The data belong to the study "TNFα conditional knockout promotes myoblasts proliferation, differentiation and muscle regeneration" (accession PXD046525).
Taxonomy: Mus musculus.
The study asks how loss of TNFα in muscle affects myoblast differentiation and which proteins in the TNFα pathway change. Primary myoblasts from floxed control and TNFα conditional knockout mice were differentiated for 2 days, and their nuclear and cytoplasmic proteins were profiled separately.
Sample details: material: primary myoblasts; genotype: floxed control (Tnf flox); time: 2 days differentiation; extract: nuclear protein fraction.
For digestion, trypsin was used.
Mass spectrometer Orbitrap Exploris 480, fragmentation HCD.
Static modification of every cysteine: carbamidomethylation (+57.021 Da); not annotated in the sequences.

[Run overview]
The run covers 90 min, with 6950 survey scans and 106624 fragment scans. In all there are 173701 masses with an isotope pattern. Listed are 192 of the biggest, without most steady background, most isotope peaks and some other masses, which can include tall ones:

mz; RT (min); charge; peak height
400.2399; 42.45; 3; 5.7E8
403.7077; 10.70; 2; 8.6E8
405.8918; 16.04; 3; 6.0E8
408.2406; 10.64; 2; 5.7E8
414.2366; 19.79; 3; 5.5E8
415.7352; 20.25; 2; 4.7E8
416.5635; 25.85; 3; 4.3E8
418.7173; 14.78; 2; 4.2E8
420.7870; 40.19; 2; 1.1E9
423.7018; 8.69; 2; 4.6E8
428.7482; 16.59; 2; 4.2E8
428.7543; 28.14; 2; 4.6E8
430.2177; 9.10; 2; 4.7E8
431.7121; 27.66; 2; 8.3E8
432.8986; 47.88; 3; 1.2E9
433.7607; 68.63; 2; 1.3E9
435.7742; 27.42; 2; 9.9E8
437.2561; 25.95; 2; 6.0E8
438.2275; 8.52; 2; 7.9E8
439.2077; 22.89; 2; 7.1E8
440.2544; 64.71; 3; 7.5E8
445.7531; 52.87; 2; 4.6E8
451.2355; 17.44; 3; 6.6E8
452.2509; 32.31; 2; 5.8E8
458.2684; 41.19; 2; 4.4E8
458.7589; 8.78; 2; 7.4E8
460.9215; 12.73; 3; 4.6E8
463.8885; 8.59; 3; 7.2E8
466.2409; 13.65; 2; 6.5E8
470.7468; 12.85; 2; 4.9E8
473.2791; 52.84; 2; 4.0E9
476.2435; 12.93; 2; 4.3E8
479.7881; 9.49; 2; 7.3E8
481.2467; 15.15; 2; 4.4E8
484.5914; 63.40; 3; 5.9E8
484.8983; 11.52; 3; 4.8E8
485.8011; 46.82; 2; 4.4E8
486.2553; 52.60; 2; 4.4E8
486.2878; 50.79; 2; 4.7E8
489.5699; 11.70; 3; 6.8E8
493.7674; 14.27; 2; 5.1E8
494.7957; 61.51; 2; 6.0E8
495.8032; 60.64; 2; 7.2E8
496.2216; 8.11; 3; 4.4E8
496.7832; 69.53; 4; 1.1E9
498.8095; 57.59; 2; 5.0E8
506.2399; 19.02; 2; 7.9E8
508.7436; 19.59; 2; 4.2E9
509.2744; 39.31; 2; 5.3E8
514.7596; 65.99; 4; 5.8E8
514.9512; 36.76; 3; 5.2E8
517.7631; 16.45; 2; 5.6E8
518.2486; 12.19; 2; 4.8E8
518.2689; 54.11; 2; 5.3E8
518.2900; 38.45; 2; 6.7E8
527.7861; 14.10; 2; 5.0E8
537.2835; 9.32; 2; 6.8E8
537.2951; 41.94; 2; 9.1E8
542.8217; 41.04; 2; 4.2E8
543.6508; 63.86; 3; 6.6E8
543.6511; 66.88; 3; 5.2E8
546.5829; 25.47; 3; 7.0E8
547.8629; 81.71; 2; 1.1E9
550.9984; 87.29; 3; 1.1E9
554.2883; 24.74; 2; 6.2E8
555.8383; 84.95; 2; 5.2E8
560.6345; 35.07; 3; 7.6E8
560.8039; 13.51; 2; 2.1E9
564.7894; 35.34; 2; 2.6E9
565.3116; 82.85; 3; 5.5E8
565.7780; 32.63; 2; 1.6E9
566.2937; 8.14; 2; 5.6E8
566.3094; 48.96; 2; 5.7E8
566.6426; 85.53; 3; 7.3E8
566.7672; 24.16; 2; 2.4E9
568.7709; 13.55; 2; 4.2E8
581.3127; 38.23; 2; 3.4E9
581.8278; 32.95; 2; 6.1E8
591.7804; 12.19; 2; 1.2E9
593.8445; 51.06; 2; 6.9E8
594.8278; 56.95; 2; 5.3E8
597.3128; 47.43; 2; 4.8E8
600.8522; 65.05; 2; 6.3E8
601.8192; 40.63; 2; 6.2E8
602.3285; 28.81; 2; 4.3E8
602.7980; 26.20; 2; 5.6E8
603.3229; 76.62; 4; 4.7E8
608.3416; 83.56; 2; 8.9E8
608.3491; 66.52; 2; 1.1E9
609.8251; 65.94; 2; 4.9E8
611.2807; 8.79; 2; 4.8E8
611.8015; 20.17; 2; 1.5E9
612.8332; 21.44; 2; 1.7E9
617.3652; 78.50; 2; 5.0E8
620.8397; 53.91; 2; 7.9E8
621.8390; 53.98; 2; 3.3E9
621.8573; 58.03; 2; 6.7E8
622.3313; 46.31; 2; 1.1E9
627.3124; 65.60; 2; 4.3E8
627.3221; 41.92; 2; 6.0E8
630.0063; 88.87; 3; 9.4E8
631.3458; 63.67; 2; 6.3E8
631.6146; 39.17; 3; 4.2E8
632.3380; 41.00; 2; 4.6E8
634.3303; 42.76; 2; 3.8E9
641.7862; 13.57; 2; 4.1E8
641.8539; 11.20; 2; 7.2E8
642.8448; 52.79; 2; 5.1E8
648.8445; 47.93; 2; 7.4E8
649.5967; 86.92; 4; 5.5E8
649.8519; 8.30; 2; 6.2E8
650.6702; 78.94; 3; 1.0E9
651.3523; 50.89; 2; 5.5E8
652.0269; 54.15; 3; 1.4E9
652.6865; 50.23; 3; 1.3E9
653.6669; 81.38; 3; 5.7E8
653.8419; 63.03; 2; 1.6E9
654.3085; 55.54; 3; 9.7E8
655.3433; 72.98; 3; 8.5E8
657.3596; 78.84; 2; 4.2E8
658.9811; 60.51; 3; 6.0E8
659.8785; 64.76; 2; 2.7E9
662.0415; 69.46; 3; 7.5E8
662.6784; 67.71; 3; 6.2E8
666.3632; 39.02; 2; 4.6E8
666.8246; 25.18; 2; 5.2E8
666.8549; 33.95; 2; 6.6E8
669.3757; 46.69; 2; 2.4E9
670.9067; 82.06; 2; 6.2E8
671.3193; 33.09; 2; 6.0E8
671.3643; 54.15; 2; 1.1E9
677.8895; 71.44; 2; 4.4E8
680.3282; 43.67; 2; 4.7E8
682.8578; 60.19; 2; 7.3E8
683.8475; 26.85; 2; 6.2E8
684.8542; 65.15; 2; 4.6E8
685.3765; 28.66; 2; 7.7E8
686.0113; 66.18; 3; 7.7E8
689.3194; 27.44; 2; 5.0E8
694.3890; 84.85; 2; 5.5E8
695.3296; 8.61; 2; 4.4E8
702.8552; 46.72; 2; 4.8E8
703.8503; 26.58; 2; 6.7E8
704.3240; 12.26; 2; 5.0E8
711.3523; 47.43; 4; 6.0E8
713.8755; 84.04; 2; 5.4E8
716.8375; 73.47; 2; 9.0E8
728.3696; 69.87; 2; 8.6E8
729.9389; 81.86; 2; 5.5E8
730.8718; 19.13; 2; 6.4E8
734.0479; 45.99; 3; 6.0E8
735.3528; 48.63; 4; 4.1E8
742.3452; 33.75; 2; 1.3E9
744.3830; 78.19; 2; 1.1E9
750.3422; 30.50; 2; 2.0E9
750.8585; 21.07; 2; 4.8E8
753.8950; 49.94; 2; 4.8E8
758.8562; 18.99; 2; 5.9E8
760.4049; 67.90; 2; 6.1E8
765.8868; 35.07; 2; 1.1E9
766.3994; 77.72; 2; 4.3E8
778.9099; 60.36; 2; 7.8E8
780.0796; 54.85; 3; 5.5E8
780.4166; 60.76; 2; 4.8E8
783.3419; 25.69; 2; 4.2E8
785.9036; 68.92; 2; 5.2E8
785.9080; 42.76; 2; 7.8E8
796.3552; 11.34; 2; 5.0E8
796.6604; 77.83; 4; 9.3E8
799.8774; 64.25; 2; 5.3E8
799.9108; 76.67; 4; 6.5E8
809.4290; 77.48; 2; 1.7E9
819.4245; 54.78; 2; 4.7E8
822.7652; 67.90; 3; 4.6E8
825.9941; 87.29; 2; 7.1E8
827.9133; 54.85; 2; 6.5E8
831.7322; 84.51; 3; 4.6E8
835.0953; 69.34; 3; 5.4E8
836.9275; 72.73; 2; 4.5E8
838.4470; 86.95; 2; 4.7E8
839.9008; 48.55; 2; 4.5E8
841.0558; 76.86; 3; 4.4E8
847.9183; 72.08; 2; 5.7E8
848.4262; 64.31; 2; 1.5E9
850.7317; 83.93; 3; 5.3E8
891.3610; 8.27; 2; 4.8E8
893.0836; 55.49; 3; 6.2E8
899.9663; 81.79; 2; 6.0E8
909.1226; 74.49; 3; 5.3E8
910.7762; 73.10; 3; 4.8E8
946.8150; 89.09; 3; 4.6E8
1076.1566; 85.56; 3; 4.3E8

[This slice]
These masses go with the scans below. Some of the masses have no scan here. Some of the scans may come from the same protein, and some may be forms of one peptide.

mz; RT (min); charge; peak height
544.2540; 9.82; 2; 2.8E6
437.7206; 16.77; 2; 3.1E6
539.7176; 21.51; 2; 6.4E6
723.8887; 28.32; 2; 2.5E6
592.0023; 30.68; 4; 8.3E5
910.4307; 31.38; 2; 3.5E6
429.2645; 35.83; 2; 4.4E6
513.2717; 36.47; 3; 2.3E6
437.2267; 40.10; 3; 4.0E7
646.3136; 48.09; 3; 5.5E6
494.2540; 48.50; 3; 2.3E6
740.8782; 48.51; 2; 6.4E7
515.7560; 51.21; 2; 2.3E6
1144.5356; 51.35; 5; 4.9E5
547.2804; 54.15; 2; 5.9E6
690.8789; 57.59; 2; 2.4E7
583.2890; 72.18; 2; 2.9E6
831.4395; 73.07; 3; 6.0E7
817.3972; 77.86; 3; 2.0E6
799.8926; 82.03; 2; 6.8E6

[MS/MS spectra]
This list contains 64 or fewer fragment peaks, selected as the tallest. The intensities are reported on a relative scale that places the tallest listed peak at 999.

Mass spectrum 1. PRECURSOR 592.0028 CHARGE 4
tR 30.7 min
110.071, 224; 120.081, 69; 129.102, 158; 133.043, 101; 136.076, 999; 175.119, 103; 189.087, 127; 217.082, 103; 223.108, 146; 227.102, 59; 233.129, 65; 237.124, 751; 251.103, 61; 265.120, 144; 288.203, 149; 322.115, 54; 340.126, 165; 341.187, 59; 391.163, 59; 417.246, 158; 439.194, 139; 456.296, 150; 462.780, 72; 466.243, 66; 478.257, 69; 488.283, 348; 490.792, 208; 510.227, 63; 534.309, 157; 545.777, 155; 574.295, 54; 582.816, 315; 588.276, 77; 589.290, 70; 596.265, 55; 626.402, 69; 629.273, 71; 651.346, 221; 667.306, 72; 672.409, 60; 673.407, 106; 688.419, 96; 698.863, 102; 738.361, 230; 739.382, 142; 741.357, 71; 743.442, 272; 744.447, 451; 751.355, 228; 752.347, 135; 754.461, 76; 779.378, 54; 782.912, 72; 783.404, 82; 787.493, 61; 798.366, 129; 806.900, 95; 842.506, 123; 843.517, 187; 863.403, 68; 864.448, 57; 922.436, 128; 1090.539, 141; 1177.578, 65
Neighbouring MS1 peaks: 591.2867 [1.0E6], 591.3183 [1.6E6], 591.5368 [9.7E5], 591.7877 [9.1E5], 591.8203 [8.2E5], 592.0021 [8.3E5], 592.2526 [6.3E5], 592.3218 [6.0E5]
Ions assigned:
341.187  y3+
478.257  y4+
751.355  y6+
864.448  y7+
1090.539  y9+
545.777  y9++
1177.578  y10+
589.290  y10++
798.366  y14++
265.120  b2+
129.102  y1-H2O+
237.124  a2+
391.163  int GT[Dehydrated]YS
110.071  Imm-H
133.043  Imm-C(cam)
136.076  Imm-Y
Plausible peptides:
1. TYSECEDGT[Dehydrated]YSPEISWHHGK (confidence 25%)
2. TYSECED[Dehydrated]GTYSPEISWHHGK (confidence 10%)
The fragments leave the site open.
Source protein: Phosphatidylserine synthase 1 (Ptdss1, Q99LH2), if the peptide is right

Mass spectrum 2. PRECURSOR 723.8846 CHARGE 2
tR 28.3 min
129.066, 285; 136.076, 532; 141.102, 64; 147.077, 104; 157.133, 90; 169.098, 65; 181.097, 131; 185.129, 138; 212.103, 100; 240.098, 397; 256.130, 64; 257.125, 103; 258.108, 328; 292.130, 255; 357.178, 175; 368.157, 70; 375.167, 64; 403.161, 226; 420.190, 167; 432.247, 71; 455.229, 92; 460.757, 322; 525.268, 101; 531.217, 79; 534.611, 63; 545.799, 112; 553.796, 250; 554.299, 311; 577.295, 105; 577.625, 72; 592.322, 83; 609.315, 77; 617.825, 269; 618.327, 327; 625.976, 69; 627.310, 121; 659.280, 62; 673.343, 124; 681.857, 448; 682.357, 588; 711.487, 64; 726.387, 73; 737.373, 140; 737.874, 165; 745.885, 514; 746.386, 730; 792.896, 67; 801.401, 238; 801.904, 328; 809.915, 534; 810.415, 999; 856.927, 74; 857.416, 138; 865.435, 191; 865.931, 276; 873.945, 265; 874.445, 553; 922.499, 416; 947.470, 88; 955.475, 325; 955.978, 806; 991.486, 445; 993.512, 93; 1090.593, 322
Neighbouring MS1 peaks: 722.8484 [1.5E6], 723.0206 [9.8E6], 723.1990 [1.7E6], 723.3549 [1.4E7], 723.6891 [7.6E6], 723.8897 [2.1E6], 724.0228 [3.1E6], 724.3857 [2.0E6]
Ions assigned: nothing assigned
Plausible peptides: unassigned

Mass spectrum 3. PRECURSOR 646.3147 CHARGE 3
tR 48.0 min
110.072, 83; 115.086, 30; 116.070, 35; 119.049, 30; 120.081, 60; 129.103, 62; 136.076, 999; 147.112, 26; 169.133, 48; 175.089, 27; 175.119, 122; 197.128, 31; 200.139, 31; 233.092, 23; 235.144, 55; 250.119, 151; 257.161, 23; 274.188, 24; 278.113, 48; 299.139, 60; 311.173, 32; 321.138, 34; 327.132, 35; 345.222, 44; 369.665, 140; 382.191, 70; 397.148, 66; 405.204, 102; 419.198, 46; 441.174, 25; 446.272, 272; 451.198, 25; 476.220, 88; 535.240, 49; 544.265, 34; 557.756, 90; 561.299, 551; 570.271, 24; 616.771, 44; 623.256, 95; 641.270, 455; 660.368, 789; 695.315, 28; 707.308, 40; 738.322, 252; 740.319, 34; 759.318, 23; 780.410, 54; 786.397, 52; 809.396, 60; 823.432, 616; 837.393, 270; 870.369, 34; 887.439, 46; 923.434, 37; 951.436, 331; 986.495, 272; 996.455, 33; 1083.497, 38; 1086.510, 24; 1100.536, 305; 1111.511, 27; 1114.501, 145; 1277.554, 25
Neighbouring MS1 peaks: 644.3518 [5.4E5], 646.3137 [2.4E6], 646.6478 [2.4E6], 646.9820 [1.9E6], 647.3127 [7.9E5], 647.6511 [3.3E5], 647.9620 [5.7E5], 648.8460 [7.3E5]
Ions assigned:
175.119  y1+
274.188  y2+
345.222  y3+
446.272  y4+
561.299  y5+
660.368  y6+
823.432  y7+
986.495  y8+
1100.536  y9+
382.191  b3+
641.270  b6+
321.138  b6++
738.322  b7+
369.665  b7++
837.393  b8+
419.198  b8++
951.436  b9+
476.220  b9++
1114.501  b10+
557.756  b10++
1277.554  b11+
257.161  y2-NH3+
623.256  b6-H2O+
809.396  a8+
1086.510  a10+
169.133  int PV-CO
197.128  int PV
250.119  int NY-CO
278.113  int NY
299.139  int YY-CO
311.173  int PVN
327.132  int YY
397.148  int HSGD
441.174  int NYY
110.072  Imm-H
136.076  Imm-Y
Plausible peptides:
1. MIHSGDPVNYYVDTAVR (confidence 99%)
Source protein: Small ribosomal subunit protein uS3 (Rps3, P62908)

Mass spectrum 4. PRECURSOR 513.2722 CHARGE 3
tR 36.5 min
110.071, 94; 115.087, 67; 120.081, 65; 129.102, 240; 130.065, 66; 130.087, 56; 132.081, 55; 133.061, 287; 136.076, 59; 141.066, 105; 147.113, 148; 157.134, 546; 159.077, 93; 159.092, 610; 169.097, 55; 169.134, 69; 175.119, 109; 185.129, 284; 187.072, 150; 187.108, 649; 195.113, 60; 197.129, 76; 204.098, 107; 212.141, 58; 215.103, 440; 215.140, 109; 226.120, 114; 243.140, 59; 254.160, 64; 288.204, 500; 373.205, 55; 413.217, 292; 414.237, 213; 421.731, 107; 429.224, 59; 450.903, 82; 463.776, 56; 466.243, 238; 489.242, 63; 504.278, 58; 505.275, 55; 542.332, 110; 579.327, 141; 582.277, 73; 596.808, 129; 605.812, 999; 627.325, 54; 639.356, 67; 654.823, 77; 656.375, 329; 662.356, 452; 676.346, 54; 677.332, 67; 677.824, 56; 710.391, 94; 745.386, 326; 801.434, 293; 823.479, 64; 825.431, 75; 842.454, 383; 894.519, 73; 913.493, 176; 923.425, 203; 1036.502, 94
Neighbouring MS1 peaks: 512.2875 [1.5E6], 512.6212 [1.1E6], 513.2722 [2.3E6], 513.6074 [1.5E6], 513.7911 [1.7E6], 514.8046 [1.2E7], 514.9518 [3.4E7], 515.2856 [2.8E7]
Ions assigned:
175.119  y1+
288.204  y2+
745.386  y7+
605.812  y11++
662.356  y12++
215.103  b2+
596.808  y11-H2O++
187.108  a2+
466.243  int PRPD
Plausible peptides:
1. DVIPRPDPGTSDLR (confidence 90%)
Source protein: E3 ubiquitin-protein ligase BRE1B (Rnf40, Q3U319)

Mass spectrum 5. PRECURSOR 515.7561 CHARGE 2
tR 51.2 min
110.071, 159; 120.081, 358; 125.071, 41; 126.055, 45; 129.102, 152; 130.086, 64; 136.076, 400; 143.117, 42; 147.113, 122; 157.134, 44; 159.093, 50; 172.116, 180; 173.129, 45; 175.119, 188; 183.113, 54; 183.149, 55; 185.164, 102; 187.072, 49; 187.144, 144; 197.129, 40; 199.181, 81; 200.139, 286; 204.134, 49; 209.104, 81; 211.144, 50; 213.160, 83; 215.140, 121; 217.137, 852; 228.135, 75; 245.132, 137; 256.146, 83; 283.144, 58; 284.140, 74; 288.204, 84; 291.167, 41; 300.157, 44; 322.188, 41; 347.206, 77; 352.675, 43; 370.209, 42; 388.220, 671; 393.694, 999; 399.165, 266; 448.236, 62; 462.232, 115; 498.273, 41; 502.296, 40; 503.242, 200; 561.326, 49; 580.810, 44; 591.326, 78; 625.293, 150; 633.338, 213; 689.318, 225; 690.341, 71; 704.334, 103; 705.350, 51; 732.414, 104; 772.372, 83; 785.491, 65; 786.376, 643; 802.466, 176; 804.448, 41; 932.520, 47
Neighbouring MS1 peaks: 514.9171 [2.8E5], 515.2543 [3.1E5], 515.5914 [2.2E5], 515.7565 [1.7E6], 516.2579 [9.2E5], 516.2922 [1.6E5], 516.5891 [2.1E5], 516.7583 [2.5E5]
Ions assigned:
147.113  y1+
204.134  y2+
291.167  y3+
388.220  y4+
503.242  y5+
786.376  y7+
393.694  y7++
245.132  b2+
129.102  y1-H2O+
130.086  y1-NH3+
370.209  y4-H2O+
217.137  a2+
183.149  int LP-CO
211.144  int LP
256.146  int PW-CO
284.140  int PW
399.165  int PWD
159.093  Imm-W
Plausible peptides:
1. MLPWDPSGK (confidence 99%)
Source protein: Small ribosomal subunit protein uS3 (Rps3, P62908)

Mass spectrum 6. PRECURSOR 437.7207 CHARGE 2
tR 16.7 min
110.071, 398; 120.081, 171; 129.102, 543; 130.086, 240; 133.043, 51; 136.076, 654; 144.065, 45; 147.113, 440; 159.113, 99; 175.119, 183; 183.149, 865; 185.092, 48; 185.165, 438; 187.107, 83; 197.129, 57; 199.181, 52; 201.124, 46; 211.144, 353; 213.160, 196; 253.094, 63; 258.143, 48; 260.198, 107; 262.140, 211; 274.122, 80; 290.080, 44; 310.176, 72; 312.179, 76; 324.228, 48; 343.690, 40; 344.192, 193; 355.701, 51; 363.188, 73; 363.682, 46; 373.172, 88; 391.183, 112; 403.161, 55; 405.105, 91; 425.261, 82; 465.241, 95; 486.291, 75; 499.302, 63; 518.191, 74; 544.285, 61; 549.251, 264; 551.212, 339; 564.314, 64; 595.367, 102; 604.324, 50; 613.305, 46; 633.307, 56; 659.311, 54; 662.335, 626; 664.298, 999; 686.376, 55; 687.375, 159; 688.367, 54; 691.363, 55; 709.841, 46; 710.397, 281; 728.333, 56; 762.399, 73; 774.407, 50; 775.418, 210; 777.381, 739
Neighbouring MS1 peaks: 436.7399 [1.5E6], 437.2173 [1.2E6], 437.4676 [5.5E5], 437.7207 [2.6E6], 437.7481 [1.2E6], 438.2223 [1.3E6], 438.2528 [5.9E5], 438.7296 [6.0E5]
Ions assigned:
147.113  y1+
262.140  y2+
391.183  y3+
551.212  y4+
664.298  y5+
777.381  y6+
211.144  b2+
324.228  b3+
613.305  b5+
728.333  b6+
129.102  y1-H2O+
130.086  y1-NH3+
373.172  y3-H2O+
183.149  a2+
274.122  int LC
290.080  int CE
405.105  int CED
518.191  int LCED
133.043  Imm-C(cam)
Plausible peptides:
1. PLLCEDK (confidence 99%)
Source protein: NHP2-like protein 1 (Snu13, Q9D0T1)

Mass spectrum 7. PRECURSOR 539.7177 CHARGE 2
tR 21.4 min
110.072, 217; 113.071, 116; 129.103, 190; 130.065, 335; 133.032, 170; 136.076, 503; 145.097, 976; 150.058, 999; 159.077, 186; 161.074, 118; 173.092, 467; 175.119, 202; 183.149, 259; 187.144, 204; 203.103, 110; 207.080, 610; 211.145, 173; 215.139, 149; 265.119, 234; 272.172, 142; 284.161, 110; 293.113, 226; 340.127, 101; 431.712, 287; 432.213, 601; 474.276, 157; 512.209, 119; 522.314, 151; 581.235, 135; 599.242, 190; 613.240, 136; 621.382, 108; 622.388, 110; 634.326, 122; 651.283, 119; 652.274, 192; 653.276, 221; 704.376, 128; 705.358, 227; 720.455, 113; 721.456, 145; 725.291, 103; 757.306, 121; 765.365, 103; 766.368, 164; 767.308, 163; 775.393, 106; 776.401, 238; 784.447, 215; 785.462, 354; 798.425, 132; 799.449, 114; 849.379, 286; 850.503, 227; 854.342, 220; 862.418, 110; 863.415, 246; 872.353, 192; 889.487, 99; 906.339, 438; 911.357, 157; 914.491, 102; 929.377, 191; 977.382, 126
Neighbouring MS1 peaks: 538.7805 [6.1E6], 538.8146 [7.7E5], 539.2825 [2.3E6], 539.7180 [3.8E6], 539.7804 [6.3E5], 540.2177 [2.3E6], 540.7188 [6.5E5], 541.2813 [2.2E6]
Ions assigned:
150.058  y1+
207.080  y2+
906.339  y8+
977.382  y9+
173.092  b2+
512.209  b5+
599.242  b6+
872.353  b8+
929.377  b9+
581.235  b6-H2O+
767.308  b7-H2O+
854.342  b8-H2O+
911.357  b9-H2O+
145.097  a2+
340.127  int SDH
110.072  Imm-H
Plausible peptides:
1. TASDHSWSGM (confidence 99%)
Source protein: Isoform 2 of Spectrin beta chain, non-erythrocytic 1 (Sptbn1, Q62261-2)

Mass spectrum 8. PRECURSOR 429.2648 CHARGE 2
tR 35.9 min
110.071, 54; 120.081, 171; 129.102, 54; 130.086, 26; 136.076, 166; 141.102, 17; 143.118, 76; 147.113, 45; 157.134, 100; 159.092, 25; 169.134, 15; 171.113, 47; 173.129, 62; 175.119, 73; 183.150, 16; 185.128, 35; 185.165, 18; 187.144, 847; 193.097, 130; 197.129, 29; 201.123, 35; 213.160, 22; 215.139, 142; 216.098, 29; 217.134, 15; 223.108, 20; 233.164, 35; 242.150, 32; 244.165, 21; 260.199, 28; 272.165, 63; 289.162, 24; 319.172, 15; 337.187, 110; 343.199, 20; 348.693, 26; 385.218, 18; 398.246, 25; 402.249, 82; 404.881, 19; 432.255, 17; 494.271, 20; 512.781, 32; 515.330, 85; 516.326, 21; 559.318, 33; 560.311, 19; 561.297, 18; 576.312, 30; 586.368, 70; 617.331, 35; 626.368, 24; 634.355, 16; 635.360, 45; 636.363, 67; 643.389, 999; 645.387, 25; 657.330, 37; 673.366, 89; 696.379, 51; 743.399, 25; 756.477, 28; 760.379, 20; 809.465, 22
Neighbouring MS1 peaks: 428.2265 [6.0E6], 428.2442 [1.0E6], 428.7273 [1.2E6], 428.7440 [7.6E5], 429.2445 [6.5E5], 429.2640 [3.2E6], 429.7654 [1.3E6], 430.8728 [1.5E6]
Ions assigned:
175.119  y1+
586.368  y5+
643.389  y6+
756.477  y7+
215.139  b2+
626.368  y6-NH3+
197.129  b2-H2O+
187.144  a2+
244.165  a3+
143.118  int IG-CO
157.134  int IA-CO
171.113  int IG
185.128  int IA
Plausible peptides:
1. TIGNLIAR (confidence 50%)
Source protein: Serine/threonine-protein phosphatase 6 regulatory subunit 2 (Ppp6r2, Q8R3Q2), if the peptide is right

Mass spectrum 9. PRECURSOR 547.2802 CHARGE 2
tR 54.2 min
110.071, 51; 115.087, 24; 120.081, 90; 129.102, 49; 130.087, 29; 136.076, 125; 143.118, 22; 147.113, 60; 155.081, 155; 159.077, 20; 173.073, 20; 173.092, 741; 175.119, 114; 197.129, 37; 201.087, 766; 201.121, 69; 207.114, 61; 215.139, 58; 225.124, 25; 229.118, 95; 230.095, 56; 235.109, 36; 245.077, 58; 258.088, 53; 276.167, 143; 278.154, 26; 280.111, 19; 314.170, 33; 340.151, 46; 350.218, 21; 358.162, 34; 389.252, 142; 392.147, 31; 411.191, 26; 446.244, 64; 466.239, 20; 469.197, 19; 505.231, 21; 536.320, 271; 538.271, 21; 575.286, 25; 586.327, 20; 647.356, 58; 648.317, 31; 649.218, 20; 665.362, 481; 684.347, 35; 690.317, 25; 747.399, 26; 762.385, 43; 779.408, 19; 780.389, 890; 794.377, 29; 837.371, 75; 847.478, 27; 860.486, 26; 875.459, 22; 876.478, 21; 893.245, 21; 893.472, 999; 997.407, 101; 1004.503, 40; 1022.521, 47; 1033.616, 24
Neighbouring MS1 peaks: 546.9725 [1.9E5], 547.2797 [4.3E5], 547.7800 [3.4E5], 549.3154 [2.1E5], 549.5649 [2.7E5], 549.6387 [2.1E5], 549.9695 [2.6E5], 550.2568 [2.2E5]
Ions assigned:
175.119  y1+
276.167  y2+
389.252  y3+
536.320  y4+
665.362  y5+
780.389  y6+
893.472  y7+
1022.521  y8+
201.087  b2+
314.170  b3+
647.356  y5-H2O+
762.385  y6-H2O+
875.459  y7-H2O+
1004.503  y8-H2O+
411.191  b4-H2O+
173.092  a2+
538.271  precursor-H2O++
197.129  int LT-H2O
215.139  int LT
229.118  int LN[Deamidated]
245.077  int N[Deamidated]E
340.151  int ELN[Deamidated]-H2O
358.162  int ELN[Deamidated]
392.147  int N[Deamidated]EF
505.231  int LN[Deamidated]EF
120.081  Imm-F
Plausible peptides:
1. AELN[Deamidated]EFLTR (confidence 99%)
Source protein: Small ribosomal subunit protein uS3 (Rps3, P62908)

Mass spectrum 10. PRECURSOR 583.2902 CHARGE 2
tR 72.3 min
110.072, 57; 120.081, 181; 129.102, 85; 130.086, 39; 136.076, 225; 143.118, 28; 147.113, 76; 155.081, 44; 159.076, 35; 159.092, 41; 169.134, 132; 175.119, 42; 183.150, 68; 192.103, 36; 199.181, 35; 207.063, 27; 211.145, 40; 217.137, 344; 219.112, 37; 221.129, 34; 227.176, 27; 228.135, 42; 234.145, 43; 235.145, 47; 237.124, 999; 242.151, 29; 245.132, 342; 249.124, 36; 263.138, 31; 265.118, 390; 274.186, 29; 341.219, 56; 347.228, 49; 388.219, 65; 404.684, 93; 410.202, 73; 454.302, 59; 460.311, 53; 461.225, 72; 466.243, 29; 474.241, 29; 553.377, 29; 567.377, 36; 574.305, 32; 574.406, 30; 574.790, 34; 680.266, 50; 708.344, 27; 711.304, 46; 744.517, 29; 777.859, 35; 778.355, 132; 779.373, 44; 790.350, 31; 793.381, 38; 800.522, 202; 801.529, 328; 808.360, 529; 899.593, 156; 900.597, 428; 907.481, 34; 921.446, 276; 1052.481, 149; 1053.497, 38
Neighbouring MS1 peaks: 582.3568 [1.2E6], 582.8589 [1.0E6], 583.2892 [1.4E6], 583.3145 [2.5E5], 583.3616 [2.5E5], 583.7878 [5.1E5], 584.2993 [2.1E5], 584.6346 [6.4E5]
Against scan 5, this peptide measures about 135.07 Da heavier. Shared peaks include that scan's y1+ and y4+. Moved by the same mass, divided by the ion's charge: scan 5's y7+ to 921.446 (y8+ here), y7++ to 461.225 (y8++ here).
Ions assigned:
147.113  y1+
388.219  y4+
711.304  y6+
808.360  y7+
404.684  y7++
921.446  y8+
461.225  y8++
1052.481  y9+
245.132  b2+
778.355  b6+
129.102  y1-H2O+
130.086  y1-NH3+
790.350  y7-H2O+
217.137  a2+
159.092  Imm-W
Plausible peptides:
1. IMLPWDPSGK and a sodium ion in place of a proton (+21.982 Da), position not fixed by the fragments (confidence 90%)
Source protein: Small ribosomal subunit protein uS3 (Rps3, P62908)

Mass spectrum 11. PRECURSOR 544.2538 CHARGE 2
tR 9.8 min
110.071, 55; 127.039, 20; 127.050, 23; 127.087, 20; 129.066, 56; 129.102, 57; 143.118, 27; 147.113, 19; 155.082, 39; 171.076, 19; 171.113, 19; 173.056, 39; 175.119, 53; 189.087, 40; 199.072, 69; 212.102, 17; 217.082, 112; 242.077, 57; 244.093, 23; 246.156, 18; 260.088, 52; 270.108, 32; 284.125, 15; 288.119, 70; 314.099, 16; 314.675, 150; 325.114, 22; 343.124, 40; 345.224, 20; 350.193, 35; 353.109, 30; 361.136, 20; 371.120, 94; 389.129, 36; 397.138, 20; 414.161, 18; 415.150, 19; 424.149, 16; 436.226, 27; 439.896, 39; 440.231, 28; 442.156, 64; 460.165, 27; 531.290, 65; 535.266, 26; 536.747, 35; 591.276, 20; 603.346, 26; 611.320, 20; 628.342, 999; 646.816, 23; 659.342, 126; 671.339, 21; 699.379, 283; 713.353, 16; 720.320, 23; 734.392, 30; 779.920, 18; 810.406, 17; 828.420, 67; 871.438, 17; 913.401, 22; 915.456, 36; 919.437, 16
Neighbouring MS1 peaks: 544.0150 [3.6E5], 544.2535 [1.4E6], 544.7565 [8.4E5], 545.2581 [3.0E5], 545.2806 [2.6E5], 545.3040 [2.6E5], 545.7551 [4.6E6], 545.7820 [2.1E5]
Ions assigned:
175.119  y1+
246.156  y2+
345.224  y3+
531.290  y5+
628.342  y6+
314.675  y6++
699.379  y7+
350.193  y7++
828.420  y8+
915.456  y9+
173.056  b2+
260.088  b3+
389.129  b4+
460.165  b5+
913.401  b10+
611.320  y6-NH3+
810.406  y8-H2O+
242.077  b3-H2O+
371.120  b4-H2O+
442.156  b5-H2O+
361.136  a4+
127.087  int PG-CO
143.118  int VA-CO
155.082  int PG
171.113  int VA
189.087  int SE-CO
199.072  int SE-H2O
217.082  int SE
270.108  int SEA-H2O
284.125  int PGE
288.119  int SEA
Plausible peptides:
1. GDSEAPGEVAR (confidence 99%)
Source protein: E3 ubiquitin-protein ligase BRE1B (Rnf40, Q3U319)

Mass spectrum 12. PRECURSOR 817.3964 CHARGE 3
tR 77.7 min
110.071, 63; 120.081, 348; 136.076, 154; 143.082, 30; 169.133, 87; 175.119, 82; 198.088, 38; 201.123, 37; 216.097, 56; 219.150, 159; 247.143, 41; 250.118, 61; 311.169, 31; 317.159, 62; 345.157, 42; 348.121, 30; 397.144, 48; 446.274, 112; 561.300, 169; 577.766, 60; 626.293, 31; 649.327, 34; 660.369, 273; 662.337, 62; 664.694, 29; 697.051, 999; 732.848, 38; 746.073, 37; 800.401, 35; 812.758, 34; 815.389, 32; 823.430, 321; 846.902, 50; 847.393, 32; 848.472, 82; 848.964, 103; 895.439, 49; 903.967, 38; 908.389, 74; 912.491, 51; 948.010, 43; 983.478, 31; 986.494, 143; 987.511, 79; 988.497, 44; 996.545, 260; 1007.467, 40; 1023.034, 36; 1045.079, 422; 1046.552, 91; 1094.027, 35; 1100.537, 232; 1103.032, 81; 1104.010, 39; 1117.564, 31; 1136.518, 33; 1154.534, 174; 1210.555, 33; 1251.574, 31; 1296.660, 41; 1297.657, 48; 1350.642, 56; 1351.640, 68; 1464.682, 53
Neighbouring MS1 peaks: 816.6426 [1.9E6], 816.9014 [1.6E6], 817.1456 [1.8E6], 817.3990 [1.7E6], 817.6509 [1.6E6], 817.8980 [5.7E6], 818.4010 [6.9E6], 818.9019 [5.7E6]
Relative to scan 3, the neutral mass is about 513.25 Da heavier. Shared peaks include that scan's y1+, y4+, y5+, y6+, y7+, y8+ and y9+. Moved by the same mass, divided by the ion's charge: that scan's b3+ to 895.439 (b8+ here), b6+ to 1154.534 (b11+ here), b6++ to 577.766 (b11++ here), b7+ to 1251.574 (b12+ here), b7++ to 626.293 (b12++ here).
Ions assigned:
175.119  y1+
446.274  y4+
561.300  y5+
660.369  y6+
823.430  y7+
986.494  y8+
1100.537  y9+
1296.660  y11+
846.902  y15++
247.143  b2+
895.439  b8+
1154.534  b11+
577.766  b11++
1251.574  b12+
626.293  b12++
1350.642  b13+
1464.682  b14+
732.848  b14++
1094.027  y20-NH3++
1136.518  b11-H2O+
219.150  a2+
311.169  int PVN
397.144  int HSGD
110.071  Imm-H
120.081  Imm-F
136.076  Imm-Y
1297.657  y11+ isotope
1351.640  b13+ isotope
Plausible peptides:
1. FVD[Dehydrated]GLMIHSGDPVNYYVDTAVR (confidence 80%)
Source protein: Small ribosomal subunit protein uS3 (Rps3, P62908), if the peptide is right

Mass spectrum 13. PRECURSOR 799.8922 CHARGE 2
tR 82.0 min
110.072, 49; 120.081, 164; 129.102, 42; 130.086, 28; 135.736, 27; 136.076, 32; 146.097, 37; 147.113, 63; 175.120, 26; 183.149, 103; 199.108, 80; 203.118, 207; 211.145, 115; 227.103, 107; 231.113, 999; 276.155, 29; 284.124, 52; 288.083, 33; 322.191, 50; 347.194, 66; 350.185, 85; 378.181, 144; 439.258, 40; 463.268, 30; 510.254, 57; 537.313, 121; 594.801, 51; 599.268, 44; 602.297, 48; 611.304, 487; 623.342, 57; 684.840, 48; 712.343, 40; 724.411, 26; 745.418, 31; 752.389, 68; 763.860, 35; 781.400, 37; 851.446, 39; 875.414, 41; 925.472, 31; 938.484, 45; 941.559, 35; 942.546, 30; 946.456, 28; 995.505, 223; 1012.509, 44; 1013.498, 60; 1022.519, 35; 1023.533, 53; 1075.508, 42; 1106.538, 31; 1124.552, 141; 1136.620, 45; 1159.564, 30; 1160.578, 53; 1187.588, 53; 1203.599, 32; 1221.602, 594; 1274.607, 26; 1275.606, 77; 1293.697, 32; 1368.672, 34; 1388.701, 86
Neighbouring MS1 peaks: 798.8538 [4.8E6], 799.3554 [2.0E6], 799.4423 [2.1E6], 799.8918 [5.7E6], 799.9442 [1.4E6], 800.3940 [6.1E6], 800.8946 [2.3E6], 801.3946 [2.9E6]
Ions assigned:
147.113  y1+
276.155  y2+
347.194  y3+
510.254  y4+
623.342  y5+
752.389  y6+
851.446  y7+
938.484  y8+
995.505  y9+
1124.552  y10+
1221.602  y11+
611.304  y11++
1368.672  y12+
684.840  y12++
231.113  b2+
378.181  b3+
129.102  y1-H2O+
130.086  y1-NH3+
1106.538  y10-H2O+
1203.599  y11-H2O+
602.297  y11-H2O++
146.097  a1+
203.118  a2+
350.185  a3+
199.108  int PE-CO
227.103  int PE
284.124  int PEG
599.268  int PEGSVE
120.081  Imm-F
136.076  Imm-Y
Plausible peptides:
1. [Delta:H(2)C(2)]-FGFPEGSVELYAEK (confidence 85%)
Source protein: Small ribosomal subunit protein uS3 (Rps3, P62908)

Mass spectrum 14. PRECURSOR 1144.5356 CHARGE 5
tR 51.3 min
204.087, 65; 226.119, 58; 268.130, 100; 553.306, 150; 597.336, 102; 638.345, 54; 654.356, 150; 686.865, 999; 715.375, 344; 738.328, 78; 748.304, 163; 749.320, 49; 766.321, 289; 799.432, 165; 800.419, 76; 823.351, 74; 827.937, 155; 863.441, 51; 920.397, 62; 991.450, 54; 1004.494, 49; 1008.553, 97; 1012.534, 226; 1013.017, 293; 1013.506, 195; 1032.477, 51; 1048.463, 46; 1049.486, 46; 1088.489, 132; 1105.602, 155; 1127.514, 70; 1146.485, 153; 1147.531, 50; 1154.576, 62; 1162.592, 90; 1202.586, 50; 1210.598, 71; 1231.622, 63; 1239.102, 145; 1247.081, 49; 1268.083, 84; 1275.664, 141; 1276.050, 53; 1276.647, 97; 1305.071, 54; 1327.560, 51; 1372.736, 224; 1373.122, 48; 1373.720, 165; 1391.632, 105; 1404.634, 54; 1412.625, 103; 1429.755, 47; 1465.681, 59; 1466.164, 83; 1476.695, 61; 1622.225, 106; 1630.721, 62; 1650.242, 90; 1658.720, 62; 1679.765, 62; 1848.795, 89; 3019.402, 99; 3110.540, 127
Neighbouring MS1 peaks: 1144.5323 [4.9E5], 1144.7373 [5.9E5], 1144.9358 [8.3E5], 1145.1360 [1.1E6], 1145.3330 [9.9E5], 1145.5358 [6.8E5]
Ions assigned: nothing assigned
Plausible peptides: not identified

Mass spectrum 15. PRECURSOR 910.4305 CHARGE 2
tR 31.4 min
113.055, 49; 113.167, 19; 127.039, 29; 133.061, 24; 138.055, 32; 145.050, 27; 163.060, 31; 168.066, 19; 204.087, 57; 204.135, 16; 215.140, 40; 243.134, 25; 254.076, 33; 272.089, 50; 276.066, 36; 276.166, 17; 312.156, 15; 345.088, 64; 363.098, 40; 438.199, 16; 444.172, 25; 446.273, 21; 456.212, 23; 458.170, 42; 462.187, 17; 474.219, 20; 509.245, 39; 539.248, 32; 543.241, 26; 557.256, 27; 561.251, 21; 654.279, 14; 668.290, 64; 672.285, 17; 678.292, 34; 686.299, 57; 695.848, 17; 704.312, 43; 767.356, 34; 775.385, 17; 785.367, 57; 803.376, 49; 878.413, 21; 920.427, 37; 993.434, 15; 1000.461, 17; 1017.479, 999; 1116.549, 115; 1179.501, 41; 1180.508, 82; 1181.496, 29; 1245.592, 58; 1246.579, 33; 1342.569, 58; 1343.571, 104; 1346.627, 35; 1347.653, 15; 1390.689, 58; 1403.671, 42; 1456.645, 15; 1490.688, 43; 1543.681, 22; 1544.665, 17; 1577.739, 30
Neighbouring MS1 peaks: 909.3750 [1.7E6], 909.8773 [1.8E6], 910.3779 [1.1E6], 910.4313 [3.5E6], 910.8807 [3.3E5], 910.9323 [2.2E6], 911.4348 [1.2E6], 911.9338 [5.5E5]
Ions assigned:
276.166  y2+
446.273  y4+
920.427  y8+
1017.479  y9+
509.245  y9++
1116.549  y10+
1245.592  y11+
1346.627  y12+
1403.671  y13+
1490.688  y14+
1577.739  y15+
243.134  b2+
474.219  b5+
704.312  b7+
803.376  b8+
1000.461  y9-NH3+
312.156  b3-H2O+
456.212  b5-H2O+
557.256  b6-H2O+
686.299  b7-H2O+
785.367  b8-H2O+
215.140  a2+
775.385  a8+
Plausible peptides:
1. ELSSGTEVPGCQEGLTR (confidence 99%)
Source protein: E3 ubiquitin-protein ligase BRE1B (Rnf40, Q3U319)
Apparently also in the isolation window: DCSIYGEDTVTDEEGK [z=2] - y2+ 204.135, b2+ 276.066, b3+ 363.098, y6+ 678.292, y8+ 878.413, y9+ 993.434, y11+ 1179.501, y12+ 1342.569

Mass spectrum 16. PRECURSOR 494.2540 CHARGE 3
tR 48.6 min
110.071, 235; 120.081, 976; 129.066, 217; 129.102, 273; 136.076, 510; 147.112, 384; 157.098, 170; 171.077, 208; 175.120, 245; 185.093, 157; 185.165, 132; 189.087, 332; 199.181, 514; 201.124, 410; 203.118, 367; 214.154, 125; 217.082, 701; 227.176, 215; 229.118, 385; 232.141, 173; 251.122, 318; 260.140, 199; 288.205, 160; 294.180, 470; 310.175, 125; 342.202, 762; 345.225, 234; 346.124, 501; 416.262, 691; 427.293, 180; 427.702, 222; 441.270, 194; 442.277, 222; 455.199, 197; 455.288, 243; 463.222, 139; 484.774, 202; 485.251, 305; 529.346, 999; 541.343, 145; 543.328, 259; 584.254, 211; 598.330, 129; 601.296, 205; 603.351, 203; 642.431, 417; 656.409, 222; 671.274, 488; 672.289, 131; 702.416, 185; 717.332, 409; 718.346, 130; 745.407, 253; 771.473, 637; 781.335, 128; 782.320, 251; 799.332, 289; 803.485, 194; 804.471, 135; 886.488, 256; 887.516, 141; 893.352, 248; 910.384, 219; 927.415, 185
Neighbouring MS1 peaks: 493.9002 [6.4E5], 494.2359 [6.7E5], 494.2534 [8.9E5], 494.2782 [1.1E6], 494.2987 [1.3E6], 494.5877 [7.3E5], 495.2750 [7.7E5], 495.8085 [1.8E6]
Ions assigned:
147.112  y1+
310.175  y2+
584.254  y4+
671.274  y5+
799.332  y6+
927.415  y7+
227.176  b2+
342.202  b3+
455.288  b4+
129.102  y1-H2O+
781.335  y6-H2O+
782.320  y6-NH3+
910.384  y7-NH3+
455.199  y7-H2O++
199.181  a2+
427.293  a4+
441.270  int LDLV
136.076  Imm-Y
Plausible peptides:
1. LLDLVQQSCNYK (confidence 99%)
Source protein: NHP2-like protein 1 (Snu13, Q9D0T1)

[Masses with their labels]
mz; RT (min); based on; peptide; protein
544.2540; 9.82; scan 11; GDSEAPGEVAR; Rnf40
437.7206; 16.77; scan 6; PLLCEDK; Snu13
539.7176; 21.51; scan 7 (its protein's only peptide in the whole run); TASDHSWSGM; Sptbn1 (rests on one peptide)
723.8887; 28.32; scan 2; unassigned; -
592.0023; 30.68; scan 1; TYSECEDGT[Dehydrated]YSPEISWHHGK (only a guess); Ptdss1, if the peptide is right
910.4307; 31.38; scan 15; ELSSGTEVPGCQEGLTR; Rnf40
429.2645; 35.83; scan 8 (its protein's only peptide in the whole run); TIGNLIAR (uncertain); Ppp6r2, if the peptide is right (rests on one peptide)
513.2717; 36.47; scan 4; DVIPRPDPGTSDLR; Rnf40
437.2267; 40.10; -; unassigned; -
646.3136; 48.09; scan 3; MIHSGDPVNYYVDTAVR; Rps3
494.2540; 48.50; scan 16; LLDLVQQSCNYK; Snu13
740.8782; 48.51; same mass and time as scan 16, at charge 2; LLDLVQQSCNYK; Snu13
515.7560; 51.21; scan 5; MLPWDPSGK; Rps3
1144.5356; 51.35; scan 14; unassigned; -
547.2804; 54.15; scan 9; AELN[Deamidated]EFLTR; Rps3
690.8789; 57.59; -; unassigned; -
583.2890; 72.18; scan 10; IMLPWDPSGK with a sodium ion in place of a proton (+21.982 Da) (unlocalised); Rps3
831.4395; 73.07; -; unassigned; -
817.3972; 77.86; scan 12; FVD[Dehydrated]GLMIHSGDPVNYYVDTAVR (uncertain); Rps3, if the peptide is right
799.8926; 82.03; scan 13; [Delta:H(2)C(2)]-FGFPEGSVELYAEK; Rps3

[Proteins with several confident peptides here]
- Scans 3, 5, 9, 10 and 13: 5 peptides of Small ribosomal subunit protein uS3 (Rps3, P62908). These scans cover residues 19-27, 77-90, 157-173 and 188-197 of its 243 residues. Scan 12 may belong here too.
- Scans 4, 11 and 15: 3 peptides of E3 ubiquitin-protein ligase BRE1B (Rnf40, Q3U319). These scans cover residues 117-147 and 217-227 of its 1001 residues.
- Scans 6 and 16: 2 peptides of NHP2-like protein 1 (Snu13, Q9D0T1). These scans cover residues 22-33 and 70-76 of its 128 residues.